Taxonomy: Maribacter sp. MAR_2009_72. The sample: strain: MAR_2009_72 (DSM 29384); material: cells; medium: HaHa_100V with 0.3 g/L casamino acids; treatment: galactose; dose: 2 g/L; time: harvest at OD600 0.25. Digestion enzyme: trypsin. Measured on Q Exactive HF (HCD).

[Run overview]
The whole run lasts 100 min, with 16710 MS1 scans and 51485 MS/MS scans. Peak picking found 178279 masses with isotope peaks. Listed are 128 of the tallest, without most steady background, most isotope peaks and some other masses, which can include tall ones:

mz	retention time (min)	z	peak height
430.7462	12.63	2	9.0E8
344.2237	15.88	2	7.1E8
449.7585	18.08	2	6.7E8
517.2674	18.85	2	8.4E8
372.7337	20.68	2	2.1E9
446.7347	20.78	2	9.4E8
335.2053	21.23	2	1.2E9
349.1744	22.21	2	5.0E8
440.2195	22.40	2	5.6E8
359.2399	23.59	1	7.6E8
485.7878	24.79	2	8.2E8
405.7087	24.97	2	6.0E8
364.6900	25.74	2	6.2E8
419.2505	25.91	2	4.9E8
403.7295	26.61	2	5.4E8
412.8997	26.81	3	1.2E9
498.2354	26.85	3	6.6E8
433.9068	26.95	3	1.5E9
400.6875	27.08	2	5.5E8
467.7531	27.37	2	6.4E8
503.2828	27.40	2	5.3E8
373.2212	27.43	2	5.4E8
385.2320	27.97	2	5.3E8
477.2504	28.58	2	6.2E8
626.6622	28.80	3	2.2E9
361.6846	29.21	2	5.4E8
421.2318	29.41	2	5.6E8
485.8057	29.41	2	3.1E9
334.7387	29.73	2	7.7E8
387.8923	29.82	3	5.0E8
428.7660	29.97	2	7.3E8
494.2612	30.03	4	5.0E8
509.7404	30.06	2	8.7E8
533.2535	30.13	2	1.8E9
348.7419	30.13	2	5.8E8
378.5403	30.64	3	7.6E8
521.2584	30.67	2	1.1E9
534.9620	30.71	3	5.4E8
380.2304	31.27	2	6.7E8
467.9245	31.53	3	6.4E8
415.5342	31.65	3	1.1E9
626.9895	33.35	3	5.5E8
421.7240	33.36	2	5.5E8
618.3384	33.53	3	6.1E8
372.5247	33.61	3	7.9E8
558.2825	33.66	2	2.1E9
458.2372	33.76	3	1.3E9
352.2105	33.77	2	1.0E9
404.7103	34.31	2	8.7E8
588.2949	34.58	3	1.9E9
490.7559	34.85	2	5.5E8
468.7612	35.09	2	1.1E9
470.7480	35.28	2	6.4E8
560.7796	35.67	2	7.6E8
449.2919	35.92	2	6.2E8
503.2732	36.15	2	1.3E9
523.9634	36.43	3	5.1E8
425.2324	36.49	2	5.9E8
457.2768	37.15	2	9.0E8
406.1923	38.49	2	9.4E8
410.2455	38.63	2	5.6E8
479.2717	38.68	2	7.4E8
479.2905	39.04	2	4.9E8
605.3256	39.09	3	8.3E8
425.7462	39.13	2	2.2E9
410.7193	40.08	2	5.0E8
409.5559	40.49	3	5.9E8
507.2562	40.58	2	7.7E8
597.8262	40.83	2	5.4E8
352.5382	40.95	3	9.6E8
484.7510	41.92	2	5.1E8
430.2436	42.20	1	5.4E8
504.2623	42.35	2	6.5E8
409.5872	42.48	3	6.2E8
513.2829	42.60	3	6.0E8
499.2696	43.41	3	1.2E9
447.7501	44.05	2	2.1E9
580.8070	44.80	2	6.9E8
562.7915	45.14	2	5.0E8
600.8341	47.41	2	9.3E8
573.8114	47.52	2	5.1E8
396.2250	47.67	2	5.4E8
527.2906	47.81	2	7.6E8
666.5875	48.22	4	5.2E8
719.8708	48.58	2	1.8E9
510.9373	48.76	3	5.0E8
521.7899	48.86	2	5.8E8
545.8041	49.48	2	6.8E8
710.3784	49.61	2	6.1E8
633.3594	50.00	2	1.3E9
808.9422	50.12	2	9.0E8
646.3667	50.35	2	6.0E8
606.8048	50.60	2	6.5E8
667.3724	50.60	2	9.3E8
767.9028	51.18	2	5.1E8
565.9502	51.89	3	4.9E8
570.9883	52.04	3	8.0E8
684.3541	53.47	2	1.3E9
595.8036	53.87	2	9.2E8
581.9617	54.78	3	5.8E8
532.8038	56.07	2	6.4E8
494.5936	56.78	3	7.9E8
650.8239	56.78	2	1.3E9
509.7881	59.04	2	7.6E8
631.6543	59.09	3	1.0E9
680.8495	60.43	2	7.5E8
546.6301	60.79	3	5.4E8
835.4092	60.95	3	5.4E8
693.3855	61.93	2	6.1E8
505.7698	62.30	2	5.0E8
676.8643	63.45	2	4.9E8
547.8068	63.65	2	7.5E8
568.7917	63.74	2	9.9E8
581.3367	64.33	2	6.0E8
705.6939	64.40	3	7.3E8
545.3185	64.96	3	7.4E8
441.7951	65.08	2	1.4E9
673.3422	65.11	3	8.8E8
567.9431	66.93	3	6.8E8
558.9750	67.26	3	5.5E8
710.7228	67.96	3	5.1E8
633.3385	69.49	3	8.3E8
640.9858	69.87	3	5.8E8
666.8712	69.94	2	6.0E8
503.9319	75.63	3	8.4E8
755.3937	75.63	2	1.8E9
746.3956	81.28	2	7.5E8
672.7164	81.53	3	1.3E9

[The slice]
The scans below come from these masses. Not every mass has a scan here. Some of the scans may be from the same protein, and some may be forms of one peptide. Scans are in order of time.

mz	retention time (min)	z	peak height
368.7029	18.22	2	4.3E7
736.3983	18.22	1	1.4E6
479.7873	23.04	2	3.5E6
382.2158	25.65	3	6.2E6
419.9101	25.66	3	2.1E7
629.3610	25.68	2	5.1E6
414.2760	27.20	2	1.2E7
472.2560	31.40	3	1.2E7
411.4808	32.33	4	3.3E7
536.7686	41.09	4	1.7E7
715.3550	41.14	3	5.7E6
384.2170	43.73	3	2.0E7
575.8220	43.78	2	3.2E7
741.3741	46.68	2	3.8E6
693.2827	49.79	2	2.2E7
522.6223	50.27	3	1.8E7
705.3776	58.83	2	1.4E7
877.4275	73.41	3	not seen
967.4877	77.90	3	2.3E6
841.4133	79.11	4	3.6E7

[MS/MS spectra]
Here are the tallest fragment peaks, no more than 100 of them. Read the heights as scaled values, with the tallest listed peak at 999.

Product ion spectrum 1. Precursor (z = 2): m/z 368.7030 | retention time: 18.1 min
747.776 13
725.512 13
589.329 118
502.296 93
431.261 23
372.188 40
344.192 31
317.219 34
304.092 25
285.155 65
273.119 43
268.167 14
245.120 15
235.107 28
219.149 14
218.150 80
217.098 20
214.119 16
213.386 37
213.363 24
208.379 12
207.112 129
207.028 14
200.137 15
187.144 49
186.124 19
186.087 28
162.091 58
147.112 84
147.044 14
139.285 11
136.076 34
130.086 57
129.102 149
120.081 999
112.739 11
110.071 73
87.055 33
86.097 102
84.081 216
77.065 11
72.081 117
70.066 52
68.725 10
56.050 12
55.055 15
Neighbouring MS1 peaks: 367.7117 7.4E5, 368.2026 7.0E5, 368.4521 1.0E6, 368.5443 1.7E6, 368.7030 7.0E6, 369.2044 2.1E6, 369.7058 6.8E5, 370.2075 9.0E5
Call: FSANVAK (0.99)
Annotated peaks: immonium V at 72.08, immonium K-NH3 at 84.08, immonium N at 87.06, immonium F at 120.08, y1-H2O at 129.10, y1-NH3 at 130.09, y1 at 147.11, internal-AN at 186.09, internal-NV-CO at 186.12, y2-H2O at 200.14, a2 at 207.11, internal-NV at 214.12, b2-H2O at 217.10, y2 at 218.15, b2 at 235.11, internal-SAN at 273.12, internal-ANV at 285.16, y3 at 317.22, internal-SANV at 372.19, y4 at 431.26, y5 at 502.30, y6 at 589.33

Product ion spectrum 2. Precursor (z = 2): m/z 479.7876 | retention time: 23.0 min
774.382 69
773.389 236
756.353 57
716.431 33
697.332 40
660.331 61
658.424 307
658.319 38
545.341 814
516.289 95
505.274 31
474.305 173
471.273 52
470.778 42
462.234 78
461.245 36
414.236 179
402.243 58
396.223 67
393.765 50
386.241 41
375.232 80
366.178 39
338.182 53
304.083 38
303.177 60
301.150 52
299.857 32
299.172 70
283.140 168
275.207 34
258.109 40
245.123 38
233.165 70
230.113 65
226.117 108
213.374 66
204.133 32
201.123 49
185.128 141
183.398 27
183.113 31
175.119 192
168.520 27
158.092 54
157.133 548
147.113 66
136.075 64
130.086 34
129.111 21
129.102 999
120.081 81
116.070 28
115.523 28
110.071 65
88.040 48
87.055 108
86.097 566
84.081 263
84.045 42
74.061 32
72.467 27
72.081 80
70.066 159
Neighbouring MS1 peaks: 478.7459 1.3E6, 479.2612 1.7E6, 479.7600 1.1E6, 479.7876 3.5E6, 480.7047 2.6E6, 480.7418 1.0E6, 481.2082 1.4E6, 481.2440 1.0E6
Call: GDKIAVISR (0.99)
Annotated peaks: immonium V at 72.08, immonium K-NH3 at 84.08, immonium L/I at 86.10, immonium D at 88.04, y1-NH3 at 158.09, y1 at 175.12, y2-NH3 at 245.12, b3-H2O at 283.14, b3 at 301.15, y3 at 375.23, a4 at 386.24, y7 2+ at 393.77, b4-H2O at 396.22, b4 at 414.24, precursor-H2O 2+ at 470.78, precursor-NH3 2+ at 471.27, y4 at 474.31, y5 at 545.34, y6 at 658.42

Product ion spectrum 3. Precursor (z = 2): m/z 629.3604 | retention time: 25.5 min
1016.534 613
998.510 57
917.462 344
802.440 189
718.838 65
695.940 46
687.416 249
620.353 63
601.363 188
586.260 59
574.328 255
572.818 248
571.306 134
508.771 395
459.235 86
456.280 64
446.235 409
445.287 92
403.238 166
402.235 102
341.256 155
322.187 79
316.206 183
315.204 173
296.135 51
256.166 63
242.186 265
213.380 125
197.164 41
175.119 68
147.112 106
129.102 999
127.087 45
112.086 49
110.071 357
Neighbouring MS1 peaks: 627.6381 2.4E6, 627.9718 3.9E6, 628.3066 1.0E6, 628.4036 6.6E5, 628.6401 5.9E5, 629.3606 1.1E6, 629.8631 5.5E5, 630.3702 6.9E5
Call: LKVDDIKPSSR (0.99)
Annotated peaks: immonium R-NH3 at 112.09, y1 at 175.12, b2 at 242.19, b3 at 341.26, y4 at 446.24, b4 at 456.28, y8 2+ at 459.24, y9 2+ at 508.77, b5 at 571.31, y10 2+ at 572.82, y5 at 574.33, precursor-H2O 2+ at 620.35, y6 at 687.42, y7 at 802.44, y8 at 917.46, y9 at 1016.53

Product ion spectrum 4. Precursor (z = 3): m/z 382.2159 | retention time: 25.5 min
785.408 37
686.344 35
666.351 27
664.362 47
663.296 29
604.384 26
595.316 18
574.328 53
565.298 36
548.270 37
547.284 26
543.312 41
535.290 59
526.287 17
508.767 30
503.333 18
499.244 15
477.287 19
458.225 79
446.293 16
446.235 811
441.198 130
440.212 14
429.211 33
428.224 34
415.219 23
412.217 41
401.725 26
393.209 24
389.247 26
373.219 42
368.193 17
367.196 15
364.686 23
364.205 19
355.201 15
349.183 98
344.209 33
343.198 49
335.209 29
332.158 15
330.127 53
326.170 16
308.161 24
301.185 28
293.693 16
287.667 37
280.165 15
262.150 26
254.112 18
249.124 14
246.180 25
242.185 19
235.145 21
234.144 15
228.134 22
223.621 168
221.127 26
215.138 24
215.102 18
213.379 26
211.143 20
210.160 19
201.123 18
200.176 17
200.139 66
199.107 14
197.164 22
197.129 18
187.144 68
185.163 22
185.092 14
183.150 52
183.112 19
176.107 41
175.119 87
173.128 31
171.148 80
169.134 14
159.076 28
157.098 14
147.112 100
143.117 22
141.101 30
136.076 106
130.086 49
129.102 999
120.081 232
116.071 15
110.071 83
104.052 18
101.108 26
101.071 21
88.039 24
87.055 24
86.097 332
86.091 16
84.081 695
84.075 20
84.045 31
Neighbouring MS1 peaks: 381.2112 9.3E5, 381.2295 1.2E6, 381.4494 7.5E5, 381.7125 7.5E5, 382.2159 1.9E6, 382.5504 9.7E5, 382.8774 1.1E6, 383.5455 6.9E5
Against scan 3, the neutral mass is about 113.08 Da lighter. The two peak together, so the shorter may have broken off the longer in the ion source. Shared peaks include that scan's y1, y4, y5 and y9 2+. Moved by the same mass: scan 3's b4 to 343.20 (b3 here), b5 to 458.23 (b4 here).
Call: KVDDIKPSSR (0.99)
Annotated peaks: immonium K-NH3 at 84.08, immonium L/I at 86.10, immonium D at 88.04, a1 at 101.11, y1 at 175.12, a2 at 200.18, b2-H2O at 210.16, b2-NH3 at 211.14, y4 2+ at 223.62, y2 at 262.15, y5 2+ at 287.67, b3-NH3 at 326.17, internal-VDD at 330.13, y3-NH3 at 332.16, y6-H2O 2+ at 335.21, b3 at 343.20, y6 2+ at 344.21, y3 at 349.18, y7-NH3 2+ at 393.21, y7 2+ at 401.73, y4-H2O at 428.22, y4-NH3 at 429.21, b4-H2O at 440.21, b4-NH3 at 441.20, y4 at 446.24, b4 at 458.23, y9 2+ at 508.77, y5 at 574.33, y7-NH3 at 785.41

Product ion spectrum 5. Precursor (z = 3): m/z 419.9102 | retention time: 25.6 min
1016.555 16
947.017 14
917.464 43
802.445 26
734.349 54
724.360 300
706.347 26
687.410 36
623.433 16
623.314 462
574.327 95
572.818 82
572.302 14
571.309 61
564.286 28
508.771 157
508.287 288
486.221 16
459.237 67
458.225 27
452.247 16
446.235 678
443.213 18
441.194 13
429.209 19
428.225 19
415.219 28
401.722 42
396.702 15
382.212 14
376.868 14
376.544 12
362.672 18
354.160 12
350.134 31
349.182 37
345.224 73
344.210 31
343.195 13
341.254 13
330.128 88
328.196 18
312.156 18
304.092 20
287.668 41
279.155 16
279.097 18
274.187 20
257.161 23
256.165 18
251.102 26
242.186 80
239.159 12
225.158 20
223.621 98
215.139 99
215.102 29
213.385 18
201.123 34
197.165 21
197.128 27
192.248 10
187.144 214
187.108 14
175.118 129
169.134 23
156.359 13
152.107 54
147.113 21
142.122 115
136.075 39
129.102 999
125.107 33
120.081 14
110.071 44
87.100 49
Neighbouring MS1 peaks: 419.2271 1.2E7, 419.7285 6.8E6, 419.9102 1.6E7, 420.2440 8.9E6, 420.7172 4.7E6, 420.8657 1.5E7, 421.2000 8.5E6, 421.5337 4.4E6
Same neutral mass as scan 3, at another charge and at about the same time. Shared peaks include that scan's y4, y5, y6, y7, y8, y8 2+, y9 2+ and y10 2+.
Call: LKVDDIKPSSR (0.99)
Annotated peaks: y1 at 175.12, y4 2+ at 223.62, b2-NH3 at 225.16, b2 at 242.19, y5-NH3 2+ at 279.16, y5 2+ at 287.67, internal-VDD at 330.13, b3 at 341.25, internal-KVD at 343.20, y6 2+ at 344.21, y3 at 349.18, y10 3+ at 382.21, y7 2+ at 401.72, y4-H2O at 428.23, y4-NH3 at 429.21, internal-VDDI at 443.21, y4 at 446.24, internal-KVDD at 458.23, y8 2+ at 459.24, y9 2+ at 508.77, b5 at 571.31, y10 2+ at 572.82, y5 at 574.33, y6 at 687.41, y7 at 802.45, y8 at 917.46

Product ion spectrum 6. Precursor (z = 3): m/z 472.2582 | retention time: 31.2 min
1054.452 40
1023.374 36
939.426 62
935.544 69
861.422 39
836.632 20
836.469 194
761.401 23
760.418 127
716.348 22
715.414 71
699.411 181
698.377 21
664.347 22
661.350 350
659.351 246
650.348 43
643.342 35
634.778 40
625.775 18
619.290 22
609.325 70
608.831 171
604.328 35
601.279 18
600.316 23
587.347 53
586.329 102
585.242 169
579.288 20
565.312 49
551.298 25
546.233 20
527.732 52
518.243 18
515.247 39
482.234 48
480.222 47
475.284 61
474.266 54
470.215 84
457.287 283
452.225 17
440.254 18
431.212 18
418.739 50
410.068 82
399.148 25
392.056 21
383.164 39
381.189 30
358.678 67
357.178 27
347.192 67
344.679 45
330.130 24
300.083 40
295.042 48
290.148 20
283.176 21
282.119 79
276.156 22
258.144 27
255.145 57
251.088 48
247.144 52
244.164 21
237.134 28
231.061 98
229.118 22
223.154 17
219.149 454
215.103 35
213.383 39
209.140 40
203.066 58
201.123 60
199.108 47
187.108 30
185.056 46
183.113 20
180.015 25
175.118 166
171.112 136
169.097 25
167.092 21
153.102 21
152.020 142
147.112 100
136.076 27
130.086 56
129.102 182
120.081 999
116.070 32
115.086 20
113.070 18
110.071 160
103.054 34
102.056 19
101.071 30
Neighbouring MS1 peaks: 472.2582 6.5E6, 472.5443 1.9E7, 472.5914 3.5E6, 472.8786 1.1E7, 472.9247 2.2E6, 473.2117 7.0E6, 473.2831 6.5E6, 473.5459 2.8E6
Call: PTSGHVHLEPGKR (0.99)
Annotated peaks: immonium E at 102.06, immonium H at 110.07, a2 at 171.11, y1 at 175.12, b2 at 199.11, a3 at 258.14, internal-SGH at 282.12, internal-PGK at 283.18, b6 2+ at 290.15, b7 2+ at 358.68, internal-SGHV at 381.19, internal-TSGH at 383.16, y7 2+ at 418.74, internal-GHVH at 431.21, y4-NH3 at 440.25, a5 at 452.23, y4 at 457.29, b5 at 480.22, y10 2+ at 565.31, b6 at 579.29, y5 at 586.33, y11-NH3 2+ at 600.32, y11 2+ at 608.83, y12-H2O 2+ at 650.35, y12 2+ at 659.35, y6 at 699.41, b7 at 716.35, y7 at 836.47, y8 at 935.54

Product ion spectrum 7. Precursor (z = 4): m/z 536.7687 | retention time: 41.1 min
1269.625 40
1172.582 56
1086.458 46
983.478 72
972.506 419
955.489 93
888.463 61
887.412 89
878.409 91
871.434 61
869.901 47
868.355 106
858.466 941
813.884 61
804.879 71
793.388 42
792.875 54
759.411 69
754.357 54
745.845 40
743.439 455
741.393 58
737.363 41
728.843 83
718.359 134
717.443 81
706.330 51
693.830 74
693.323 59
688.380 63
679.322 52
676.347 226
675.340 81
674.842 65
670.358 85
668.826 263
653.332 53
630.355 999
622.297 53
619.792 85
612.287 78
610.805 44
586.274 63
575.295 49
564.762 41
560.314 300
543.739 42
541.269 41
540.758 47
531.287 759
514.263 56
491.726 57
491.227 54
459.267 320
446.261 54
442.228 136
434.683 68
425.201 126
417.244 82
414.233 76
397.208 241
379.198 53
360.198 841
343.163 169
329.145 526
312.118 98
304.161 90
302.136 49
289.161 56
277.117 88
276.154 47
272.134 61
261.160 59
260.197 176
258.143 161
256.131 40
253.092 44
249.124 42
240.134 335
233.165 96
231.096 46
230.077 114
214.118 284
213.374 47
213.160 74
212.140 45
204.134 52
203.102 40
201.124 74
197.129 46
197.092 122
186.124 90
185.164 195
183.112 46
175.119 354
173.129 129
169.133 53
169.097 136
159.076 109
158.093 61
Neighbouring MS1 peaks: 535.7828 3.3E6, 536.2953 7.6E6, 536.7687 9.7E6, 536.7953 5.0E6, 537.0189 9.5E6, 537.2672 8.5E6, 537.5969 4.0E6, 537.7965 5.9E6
Call: GTVLFTTHDHEFAQTVANR (0.99)
Annotated peaks: y1-NH3 at 158.09, b2 at 159.08, y1 at 175.12, b3-H2O at 240.13, b3 at 258.14, y2-NH3 at 272.13, y2 at 289.16, y3 at 360.20, y4 at 459.27, y5 at 560.31, b11 2+ at 619.79, y6-H2O at 670.36, y6 at 688.38, b12 2+ at 693.32, b12 2+ iso1 at 693.83, b13 2+ at 728.84, y7-H2O at 741.39, y13-H2O 2+ at 754.36, y7 at 759.41, b14 2+ at 792.88, y14-H2O 2+ at 804.88, y14 2+ at 813.88, y15-H2O 2+ at 878.41, y15 2+ at 887.41, y8-H2O at 888.46, y10 at 1172.58

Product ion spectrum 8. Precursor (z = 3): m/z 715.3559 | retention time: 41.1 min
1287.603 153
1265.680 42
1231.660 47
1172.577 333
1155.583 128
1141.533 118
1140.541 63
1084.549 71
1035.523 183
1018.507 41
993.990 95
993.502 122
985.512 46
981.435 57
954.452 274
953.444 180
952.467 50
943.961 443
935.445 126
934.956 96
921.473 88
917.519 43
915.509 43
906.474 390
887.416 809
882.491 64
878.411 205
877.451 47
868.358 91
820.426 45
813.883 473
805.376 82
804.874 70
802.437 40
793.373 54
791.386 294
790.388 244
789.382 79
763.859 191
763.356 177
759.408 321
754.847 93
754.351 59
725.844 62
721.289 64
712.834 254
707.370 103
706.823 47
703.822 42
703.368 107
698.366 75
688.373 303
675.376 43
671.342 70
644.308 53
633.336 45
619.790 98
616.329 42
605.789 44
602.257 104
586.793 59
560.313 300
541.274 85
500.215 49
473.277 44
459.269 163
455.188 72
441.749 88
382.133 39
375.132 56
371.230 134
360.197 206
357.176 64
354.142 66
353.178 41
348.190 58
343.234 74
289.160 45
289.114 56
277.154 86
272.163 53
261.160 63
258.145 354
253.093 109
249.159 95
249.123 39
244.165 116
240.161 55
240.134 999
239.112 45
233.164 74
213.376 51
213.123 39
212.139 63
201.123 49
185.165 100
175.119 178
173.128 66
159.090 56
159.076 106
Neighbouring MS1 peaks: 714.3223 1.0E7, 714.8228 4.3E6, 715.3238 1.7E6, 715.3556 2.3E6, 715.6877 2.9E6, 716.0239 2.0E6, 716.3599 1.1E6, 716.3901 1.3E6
Same neutral mass as scan 7, in a different charge state and at about the same time. The peaks in common include that scan's y3, y4, y5, y6, y7, y10, y14 2+ and y15 2+.
Call: GTVLFTTHDHEFAQTVANR (0.99)
Annotated peaks: b2 at 159.08, internal-TV-CO at 173.13, y1 at 175.12, internal-TV at 201.12, internal-LF-CO at 233.16, internal-TH at 239.11, b3-H2O at 240.13, internal-FT at 249.12, internal-HD at 253.09, b3 at 258.15, internal-LF at 261.16, y2 at 289.16, a4 at 343.23, internal-THD at 354.14, y3 at 360.20, b4 at 371.23, internal-DHE at 382.13, internal-TTHD at 455.19, y4 at 459.27, y5 at 560.31, y10 2+ at 586.79, b11 2+ at 619.79, y11 2+ at 644.31, y6-NH3 at 671.34, y6 at 688.37, y12-H2O 2+ at 703.82, y12 2+ at 712.83, y13-H2O 2+ at 754.35, y13-NH3 2+ at 754.85, y7 at 759.41, y13 2+ at 763.36, y13 2+ iso1 at 763.86, y14-H2O 2+ at 804.87, y14-NH3 2+ at 805.38, y14 2+ at 813.88, y15-H2O 2+ at 878.41, y15 2+ at 887.42, y8 at 906.47, y16-H2O 2+ at 934.96, y16-NH3 2+ at 935.45, y16 2+ at 943.96, b9-H2O at 954.45, y17 2+ at 993.50, y9-NH3 at 1018.51, y9 at 1035.52, y10 at 1172.58, y11 at 1287.60

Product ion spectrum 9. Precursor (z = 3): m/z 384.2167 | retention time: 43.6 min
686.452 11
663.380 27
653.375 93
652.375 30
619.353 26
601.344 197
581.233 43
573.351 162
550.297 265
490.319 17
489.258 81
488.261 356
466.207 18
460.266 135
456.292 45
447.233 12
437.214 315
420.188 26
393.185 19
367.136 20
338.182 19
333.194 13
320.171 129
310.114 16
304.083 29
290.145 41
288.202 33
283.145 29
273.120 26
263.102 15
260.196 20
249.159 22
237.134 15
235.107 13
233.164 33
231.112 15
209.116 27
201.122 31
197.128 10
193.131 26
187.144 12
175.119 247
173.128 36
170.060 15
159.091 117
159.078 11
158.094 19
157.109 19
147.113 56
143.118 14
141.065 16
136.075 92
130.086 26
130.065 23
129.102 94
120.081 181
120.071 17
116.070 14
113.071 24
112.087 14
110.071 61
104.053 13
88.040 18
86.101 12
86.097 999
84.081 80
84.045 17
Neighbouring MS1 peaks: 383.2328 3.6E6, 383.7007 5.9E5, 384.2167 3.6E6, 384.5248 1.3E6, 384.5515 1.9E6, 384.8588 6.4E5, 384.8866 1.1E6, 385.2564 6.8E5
Call: RYPAIIFDR (0.99)
Annotated peaks: immonium L/I at 86.10, immonium D at 88.04, immonium R-NH3 at 112.09, immonium F at 120.08, immonium Y at 136.08, y1-H2O at 157.11, y1-NH3 at 158.09, y1 at 175.12, b3 2+ at 209.12, internal-FD-CO at 235.11, internal-FD at 263.10, y2-NH3 at 273.12, y2 at 290.15, b2 at 320.17, y3-NH3 at 420.19, y3 at 437.21, a4 at 460.27, b4 at 488.26, y8-NH3 2+ at 489.26, y4 at 550.30, a5 at 573.35, b5 at 601.34, y5 at 663.38

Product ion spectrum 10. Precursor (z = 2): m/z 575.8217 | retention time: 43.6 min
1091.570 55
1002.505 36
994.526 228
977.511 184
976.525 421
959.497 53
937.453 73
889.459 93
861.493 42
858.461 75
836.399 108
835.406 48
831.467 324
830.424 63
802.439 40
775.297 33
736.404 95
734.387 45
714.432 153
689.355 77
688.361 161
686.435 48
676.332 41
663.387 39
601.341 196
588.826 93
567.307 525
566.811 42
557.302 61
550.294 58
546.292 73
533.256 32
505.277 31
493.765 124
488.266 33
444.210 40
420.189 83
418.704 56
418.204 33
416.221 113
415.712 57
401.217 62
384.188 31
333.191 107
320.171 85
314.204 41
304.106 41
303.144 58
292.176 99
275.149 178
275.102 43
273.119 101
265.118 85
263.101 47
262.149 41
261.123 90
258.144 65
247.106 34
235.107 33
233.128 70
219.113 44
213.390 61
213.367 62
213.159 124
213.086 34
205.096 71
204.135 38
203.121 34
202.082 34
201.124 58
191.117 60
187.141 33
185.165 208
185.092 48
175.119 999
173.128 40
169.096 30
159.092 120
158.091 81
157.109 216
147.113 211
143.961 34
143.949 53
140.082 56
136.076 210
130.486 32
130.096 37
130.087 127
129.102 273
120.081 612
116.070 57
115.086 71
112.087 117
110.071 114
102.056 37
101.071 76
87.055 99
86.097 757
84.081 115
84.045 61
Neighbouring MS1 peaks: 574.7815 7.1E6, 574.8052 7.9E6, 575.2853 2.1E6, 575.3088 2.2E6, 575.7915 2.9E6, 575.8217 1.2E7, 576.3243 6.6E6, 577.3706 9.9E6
The same neutral mass as scan 9, at another charge and at about the same time. The peaks in common include that scan's b2, b4, b5, y1, y4 and y5.
Call: RYPAIIFDR (0.99)
Annotated peaks: immonium L/I at 86.10, immonium R-NH3 at 112.09, immonium F at 120.08, immonium Y at 136.08, y1-H2O at 157.11, y1-NH3 at 158.09, internal-PA at 169.10, y1 at 175.12, internal-YP-CO at 233.13, internal-FD-CO at 235.11, internal-YP at 261.12, internal-FD at 263.10, y2-NH3 at 273.12, a2 at 292.18, b2-NH3 at 303.14, b2 at 320.17, y3-NH3 at 420.19, b4 at 488.27, y4 at 550.29, precursor-H2O 2+ at 566.81, precursor-NH3 2+ at 567.31, b5 at 601.34, y5 at 663.39, a6 at 686.44, b6 at 714.43, y7 at 831.47, b7 at 861.49, b8-NH3 at 959.50, b8 at 976.53, y8-NH3 at 977.51, y8 at 994.53

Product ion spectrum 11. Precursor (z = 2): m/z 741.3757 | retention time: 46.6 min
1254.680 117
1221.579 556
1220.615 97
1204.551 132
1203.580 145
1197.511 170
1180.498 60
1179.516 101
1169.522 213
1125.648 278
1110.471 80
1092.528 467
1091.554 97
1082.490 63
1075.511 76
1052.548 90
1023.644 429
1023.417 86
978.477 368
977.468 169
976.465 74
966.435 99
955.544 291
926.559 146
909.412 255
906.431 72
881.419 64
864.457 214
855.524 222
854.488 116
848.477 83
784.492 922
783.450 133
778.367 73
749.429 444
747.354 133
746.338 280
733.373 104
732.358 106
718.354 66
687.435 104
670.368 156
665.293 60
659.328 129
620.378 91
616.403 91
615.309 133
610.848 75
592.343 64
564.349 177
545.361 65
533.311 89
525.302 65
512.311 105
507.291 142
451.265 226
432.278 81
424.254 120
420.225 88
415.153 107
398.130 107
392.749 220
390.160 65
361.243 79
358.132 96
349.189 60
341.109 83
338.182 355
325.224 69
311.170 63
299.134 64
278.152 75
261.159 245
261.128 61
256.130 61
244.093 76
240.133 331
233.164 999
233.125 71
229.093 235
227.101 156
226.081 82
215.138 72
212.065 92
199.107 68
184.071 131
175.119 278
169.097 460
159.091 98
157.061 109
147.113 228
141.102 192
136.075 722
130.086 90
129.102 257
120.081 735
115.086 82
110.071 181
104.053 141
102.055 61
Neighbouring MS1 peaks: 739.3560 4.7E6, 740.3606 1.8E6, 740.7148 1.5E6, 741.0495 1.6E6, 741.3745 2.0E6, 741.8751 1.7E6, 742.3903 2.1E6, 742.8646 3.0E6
Call: FIENNDGQLIYR (0.99)
Annotated peaks: immonium E at 102.06, immonium F at 120.08, immonium Y at 136.08, y1 at 175.12, a2 at 233.16, b2 at 261.16, y2 at 338.18, internal-ENN at 358.13, y3 at 451.27, y4 at 564.35, y11-NH3 2+ at 659.33, y6 at 749.43, y7 at 864.46, y9-NH3 at 1075.51, y10-H2O at 1203.58, y10-NH3 at 1204.55, y10 at 1221.58

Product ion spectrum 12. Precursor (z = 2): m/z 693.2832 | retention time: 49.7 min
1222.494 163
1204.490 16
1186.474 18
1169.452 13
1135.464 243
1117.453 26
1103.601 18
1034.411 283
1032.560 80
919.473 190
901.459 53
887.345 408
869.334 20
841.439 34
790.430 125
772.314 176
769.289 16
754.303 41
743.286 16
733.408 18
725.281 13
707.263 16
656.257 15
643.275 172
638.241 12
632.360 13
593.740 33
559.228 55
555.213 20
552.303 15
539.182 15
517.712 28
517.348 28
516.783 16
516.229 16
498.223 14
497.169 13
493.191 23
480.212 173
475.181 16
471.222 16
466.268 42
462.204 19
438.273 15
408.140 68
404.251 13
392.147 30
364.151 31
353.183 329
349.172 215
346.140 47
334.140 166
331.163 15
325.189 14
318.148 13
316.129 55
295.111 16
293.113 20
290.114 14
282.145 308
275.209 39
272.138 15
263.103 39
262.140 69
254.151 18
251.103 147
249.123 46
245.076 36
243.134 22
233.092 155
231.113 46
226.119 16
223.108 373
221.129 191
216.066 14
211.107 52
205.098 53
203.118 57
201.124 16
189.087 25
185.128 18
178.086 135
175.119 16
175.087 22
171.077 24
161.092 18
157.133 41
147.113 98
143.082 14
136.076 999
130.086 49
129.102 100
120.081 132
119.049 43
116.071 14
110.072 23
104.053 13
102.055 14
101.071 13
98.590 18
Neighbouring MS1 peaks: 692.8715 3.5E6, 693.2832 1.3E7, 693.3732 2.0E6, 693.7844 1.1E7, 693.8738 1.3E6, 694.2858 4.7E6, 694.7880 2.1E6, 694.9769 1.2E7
Call: YSTFDEYMSDK (0.99)
Annotated peaks: immonium E at 102.06, immonium M at 104.05, immonium F at 120.08, y1-H2O at 129.10, y1-NH3 at 130.09, immonium Y at 136.08, y1 at 147.11, internal-ST-CO at 161.09, internal-ST-H2O at 171.08, internal-ST at 189.09, internal-TF-CO at 221.13, a2 at 223.11, internal-TF-H2O at 231.11, b2-H2O at 233.09, internal-DE at 245.08, internal-TF at 249.12, b2 at 251.10, y2 at 262.14, internal-FD at 263.10, internal-EY at 293.11, internal-YM at 295.11, y3-H2O at 331.16, b3-H2O at 334.14, internal-TFD-H2O at 346.14, y3 at 349.17, internal-TFD at 364.15, internal-FDE at 392.15, internal-DEY at 408.14, y4-H2O at 462.20, y4 at 480.21, internal-TFDE at 493.19, internal-YMSD at 497.17, y8 2+ at 517.71, internal-DEYM at 539.18, internal-FDEY at 555.21, y9-H2O 2+ at 559.23, y5 at 643.28, b6-H2O at 725.28, b6 at 743.29, y6-H2O at 754.30, y6 at 772.31, y7-H2O at 869.33, y7 at 887.35, y8 at 1034.41, y9-H2O at 1117.45, y9 at 1135.46, y10-H2O at 1204.49, y10 at 1222.49

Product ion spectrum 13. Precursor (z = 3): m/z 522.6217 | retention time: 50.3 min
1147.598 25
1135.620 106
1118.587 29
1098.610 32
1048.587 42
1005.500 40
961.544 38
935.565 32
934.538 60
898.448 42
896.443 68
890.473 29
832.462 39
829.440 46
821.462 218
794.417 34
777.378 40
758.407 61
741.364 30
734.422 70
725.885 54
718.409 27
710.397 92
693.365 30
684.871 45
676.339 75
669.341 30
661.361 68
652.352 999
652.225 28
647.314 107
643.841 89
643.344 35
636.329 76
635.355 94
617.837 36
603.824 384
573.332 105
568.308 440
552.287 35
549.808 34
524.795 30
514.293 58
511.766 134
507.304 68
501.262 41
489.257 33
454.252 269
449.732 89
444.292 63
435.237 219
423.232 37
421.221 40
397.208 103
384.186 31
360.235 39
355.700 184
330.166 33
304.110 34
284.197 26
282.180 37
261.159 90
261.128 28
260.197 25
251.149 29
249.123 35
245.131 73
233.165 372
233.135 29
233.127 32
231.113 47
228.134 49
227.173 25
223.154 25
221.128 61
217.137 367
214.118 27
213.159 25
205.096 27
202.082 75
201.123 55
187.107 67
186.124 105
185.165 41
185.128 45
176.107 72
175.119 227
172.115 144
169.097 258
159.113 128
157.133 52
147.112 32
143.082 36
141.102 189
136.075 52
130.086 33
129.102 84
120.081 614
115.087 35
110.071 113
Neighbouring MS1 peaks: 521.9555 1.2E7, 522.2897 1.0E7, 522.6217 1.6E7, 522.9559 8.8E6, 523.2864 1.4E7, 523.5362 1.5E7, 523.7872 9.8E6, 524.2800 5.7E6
Call: MLSVSNLSVQFGKR (0.99)
Annotated peaks: immonium F at 120.08, y1 at 175.12, a2 at 217.14, b2 at 245.13, y3 at 360.24, y4 at 507.30, y9 2+ at 524.80, y10 2+ at 568.31, y11 2+ at 617.84, y5 at 635.36, y12-H2O 2+ at 652.35, y12 2+ at 661.36, y6 at 734.42, y7 at 821.46, y8 at 934.54, y9 at 1048.59, y10-NH3 at 1118.59, y10 at 1135.62

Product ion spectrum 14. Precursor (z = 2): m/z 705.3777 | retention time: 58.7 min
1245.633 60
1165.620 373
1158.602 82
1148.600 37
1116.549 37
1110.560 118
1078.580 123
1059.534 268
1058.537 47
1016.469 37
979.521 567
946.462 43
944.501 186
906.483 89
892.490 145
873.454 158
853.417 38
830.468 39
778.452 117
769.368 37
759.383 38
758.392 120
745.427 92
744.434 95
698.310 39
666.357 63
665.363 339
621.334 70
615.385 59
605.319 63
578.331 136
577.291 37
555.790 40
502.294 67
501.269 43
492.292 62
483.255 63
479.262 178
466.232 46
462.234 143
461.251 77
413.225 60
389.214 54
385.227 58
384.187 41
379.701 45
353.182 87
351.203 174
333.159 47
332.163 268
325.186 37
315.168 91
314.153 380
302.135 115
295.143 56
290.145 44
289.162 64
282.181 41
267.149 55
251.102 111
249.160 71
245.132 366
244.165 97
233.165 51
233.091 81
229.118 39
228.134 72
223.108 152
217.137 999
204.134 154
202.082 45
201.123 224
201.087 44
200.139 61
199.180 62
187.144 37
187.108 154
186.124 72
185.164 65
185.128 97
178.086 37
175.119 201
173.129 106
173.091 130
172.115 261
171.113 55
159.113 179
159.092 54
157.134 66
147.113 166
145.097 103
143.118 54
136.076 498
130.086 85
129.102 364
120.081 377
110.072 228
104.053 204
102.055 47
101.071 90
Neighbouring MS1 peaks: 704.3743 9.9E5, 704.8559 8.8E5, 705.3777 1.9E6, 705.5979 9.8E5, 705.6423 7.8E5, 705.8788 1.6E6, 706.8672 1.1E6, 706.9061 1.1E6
Relative to scan 13, this peptide measures about 156.10 Da lighter. Recurring here: that scan's b2. Shifted by that mass: scan 13's y3 to 204.13 (y2 here), y4 to 351.20 (y3 here), y5 to 479.26 (y4 here), y6 to 578.33 (y5 here), y7 to 665.36 (y6 here).
Call: MLSVSNLSVQFGK (0.99)
Annotated peaks: immonium Q at 101.07, immonium M at 104.05, immonium F at 120.08, y1-H2O at 129.10, y1-NH3 at 130.09, y1 at 147.11, internal-LS-CO at 173.13, y2-H2O at 186.12, y2-NH3 at 187.11, internal-NL-CO at 200.14, internal-LS at 201.12, internal-SN at 202.08, y2 at 204.13, a2 at 217.14, internal-NL at 228.13, b2 at 245.13, b3-H2O at 314.15, internal-SNL at 315.17, b3 at 332.16, internal-QFG at 333.16, y3 at 351.20, b4-H2O at 413.23, y4-H2O at 461.25, y4-NH3 at 462.23, y4 at 479.26, y5 at 578.33, y6 at 665.36, y7 at 778.45, y8 at 892.49, y9 at 979.52, y10 at 1078.58, y11-NH3 at 1148.60, y11 at 1165.62, b12-H2O at 1245.63

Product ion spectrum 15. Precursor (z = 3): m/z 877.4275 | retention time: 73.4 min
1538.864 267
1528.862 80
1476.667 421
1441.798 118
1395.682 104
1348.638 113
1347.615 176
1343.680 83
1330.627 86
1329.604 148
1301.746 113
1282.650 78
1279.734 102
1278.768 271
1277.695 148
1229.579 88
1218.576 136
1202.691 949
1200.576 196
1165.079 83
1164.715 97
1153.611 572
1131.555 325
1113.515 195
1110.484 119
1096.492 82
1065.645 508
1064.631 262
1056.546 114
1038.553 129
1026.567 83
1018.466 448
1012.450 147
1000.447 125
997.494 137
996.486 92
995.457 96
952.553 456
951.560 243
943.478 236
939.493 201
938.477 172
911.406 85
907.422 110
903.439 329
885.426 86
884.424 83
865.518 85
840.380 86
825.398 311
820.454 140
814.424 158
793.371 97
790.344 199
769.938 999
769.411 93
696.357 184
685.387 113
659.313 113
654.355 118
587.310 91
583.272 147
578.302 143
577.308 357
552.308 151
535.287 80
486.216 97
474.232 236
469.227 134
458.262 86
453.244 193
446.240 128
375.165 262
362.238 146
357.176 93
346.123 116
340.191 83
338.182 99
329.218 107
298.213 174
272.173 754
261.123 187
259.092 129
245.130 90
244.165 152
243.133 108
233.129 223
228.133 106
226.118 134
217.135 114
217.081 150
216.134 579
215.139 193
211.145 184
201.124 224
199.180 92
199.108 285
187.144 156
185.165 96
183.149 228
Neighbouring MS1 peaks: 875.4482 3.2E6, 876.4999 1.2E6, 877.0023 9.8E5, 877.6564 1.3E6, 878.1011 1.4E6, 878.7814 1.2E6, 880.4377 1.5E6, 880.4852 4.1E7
Call: unknown

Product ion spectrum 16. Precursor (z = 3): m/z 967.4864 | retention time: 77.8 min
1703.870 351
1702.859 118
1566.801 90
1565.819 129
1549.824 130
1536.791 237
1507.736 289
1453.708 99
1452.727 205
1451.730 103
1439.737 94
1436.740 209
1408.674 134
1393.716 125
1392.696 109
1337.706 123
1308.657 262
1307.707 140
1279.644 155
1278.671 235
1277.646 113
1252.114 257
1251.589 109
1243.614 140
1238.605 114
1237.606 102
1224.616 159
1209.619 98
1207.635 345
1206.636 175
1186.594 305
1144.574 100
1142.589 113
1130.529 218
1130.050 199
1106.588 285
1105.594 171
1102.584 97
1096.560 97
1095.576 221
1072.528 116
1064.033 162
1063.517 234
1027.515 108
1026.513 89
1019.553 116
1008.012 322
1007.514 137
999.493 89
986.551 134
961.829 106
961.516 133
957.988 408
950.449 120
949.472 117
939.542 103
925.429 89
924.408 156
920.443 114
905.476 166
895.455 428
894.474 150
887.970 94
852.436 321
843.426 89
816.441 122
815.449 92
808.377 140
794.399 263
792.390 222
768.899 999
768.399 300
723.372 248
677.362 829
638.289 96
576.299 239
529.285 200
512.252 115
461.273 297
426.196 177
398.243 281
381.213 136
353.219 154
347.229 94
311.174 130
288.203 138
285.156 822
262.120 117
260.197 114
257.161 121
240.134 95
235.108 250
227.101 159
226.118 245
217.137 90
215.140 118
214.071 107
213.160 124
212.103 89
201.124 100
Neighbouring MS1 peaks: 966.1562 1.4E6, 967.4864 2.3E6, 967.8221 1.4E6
Call: ANVLMLDEPTNHLDLESITAFN[+0.9840]NSLK (0.95)
Annotated peaks: a3 at 257.16, y2 at 260.20, b3 at 285.16, y3 at 347.23, b4-NH3 at 381.21, b4 at 398.24, y4 at 461.27, b5-NH3 at 512.25, b5 at 529.29, y5 at 576.30, y6 at 723.37, y7 at 794.40, y15-NH3 2+ at 843.43, y8 at 895.46, y18-NH3 2+ at 999.49, y18 2+ at 1008.01, y19-H2O 2+ at 1063.52, y19-NH3 2+ at 1064.03, y19 2+ at 1072.53, y10 at 1095.58, y20 2+ at 1130.05, y21 2+ at 1186.59, y11 at 1224.62, y22-NH3 2+ at 1243.61, y22 2+ at 1252.11, y23 2+ at 1308.66, y12 at 1337.71, y13 at 1452.73, y14 at 1565.82, y15 at 1702.86

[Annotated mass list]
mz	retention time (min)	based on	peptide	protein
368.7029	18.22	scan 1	FSANVAK	Probable ATP-binding protein YbiT (A0A1H4SY24)
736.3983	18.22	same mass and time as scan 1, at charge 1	FSANVAK	Probable ATP-binding protein YbiT (A0A1H4SY24)
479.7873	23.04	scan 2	GDKIAVISR	a variant or close relative of Probable ATP-binding protein YbiT (A0A1H4SY24)
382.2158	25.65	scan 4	KVDDIKPSSR	Probable ATP-binding protein YbiT (A0A1H4SY24)
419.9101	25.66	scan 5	LKVDDIKPSSR	Probable ATP-binding protein YbiT (A0A1H4SY24)
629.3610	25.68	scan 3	LKVDDIKPSSR	Probable ATP-binding protein YbiT (A0A1H4SY24)
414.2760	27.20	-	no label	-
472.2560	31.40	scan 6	PTSGHVHLEPGKR	Probable ATP-binding protein YbiT (A0A1H4SY24)
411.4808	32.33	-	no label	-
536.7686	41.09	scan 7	GTVLFTTHDHEFAQTVANR	Probable ATP-binding protein YbiT (A0A1H4SY24)
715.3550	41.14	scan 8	GTVLFTTHDHEFAQTVANR	Probable ATP-binding protein YbiT (A0A1H4SY24)
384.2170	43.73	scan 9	RYPAIIFDR	Probable ATP-binding protein YbiT (A0A1H4SY24)
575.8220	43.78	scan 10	RYPAIIFDR	Probable ATP-binding protein YbiT (A0A1H4SY24)
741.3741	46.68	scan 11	FIENNDGQLIYR	-
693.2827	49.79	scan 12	YSTFDEYMSDK	Probable ATP-binding protein YbiT (A0A1H4SY24)
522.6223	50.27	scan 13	MLSVSNLSVQFGKR	Probable ATP-binding protein YbiT (A0A1H4SY24)
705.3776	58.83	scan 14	MLSVSNLSVQFGK	Probable ATP-binding protein YbiT (A0A1H4SY24)
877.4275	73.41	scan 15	no label	-
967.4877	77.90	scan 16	ANVLMLDEPTNHLDLESITAFN[+0.9840]NSLK	Probable ATP-binding protein YbiT (A0A1H4SY24)
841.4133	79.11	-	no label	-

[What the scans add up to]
- Scans 1, 2, 3, 4, 5, 6, 7, 8, 9, 10, 12, 13, 14 and 16: 11 peptides of Probable ATP-binding protein YbiT (SAMN05192540_3306, A0A1H4SY24, Maribacter dokdonensis) or of its close relatives.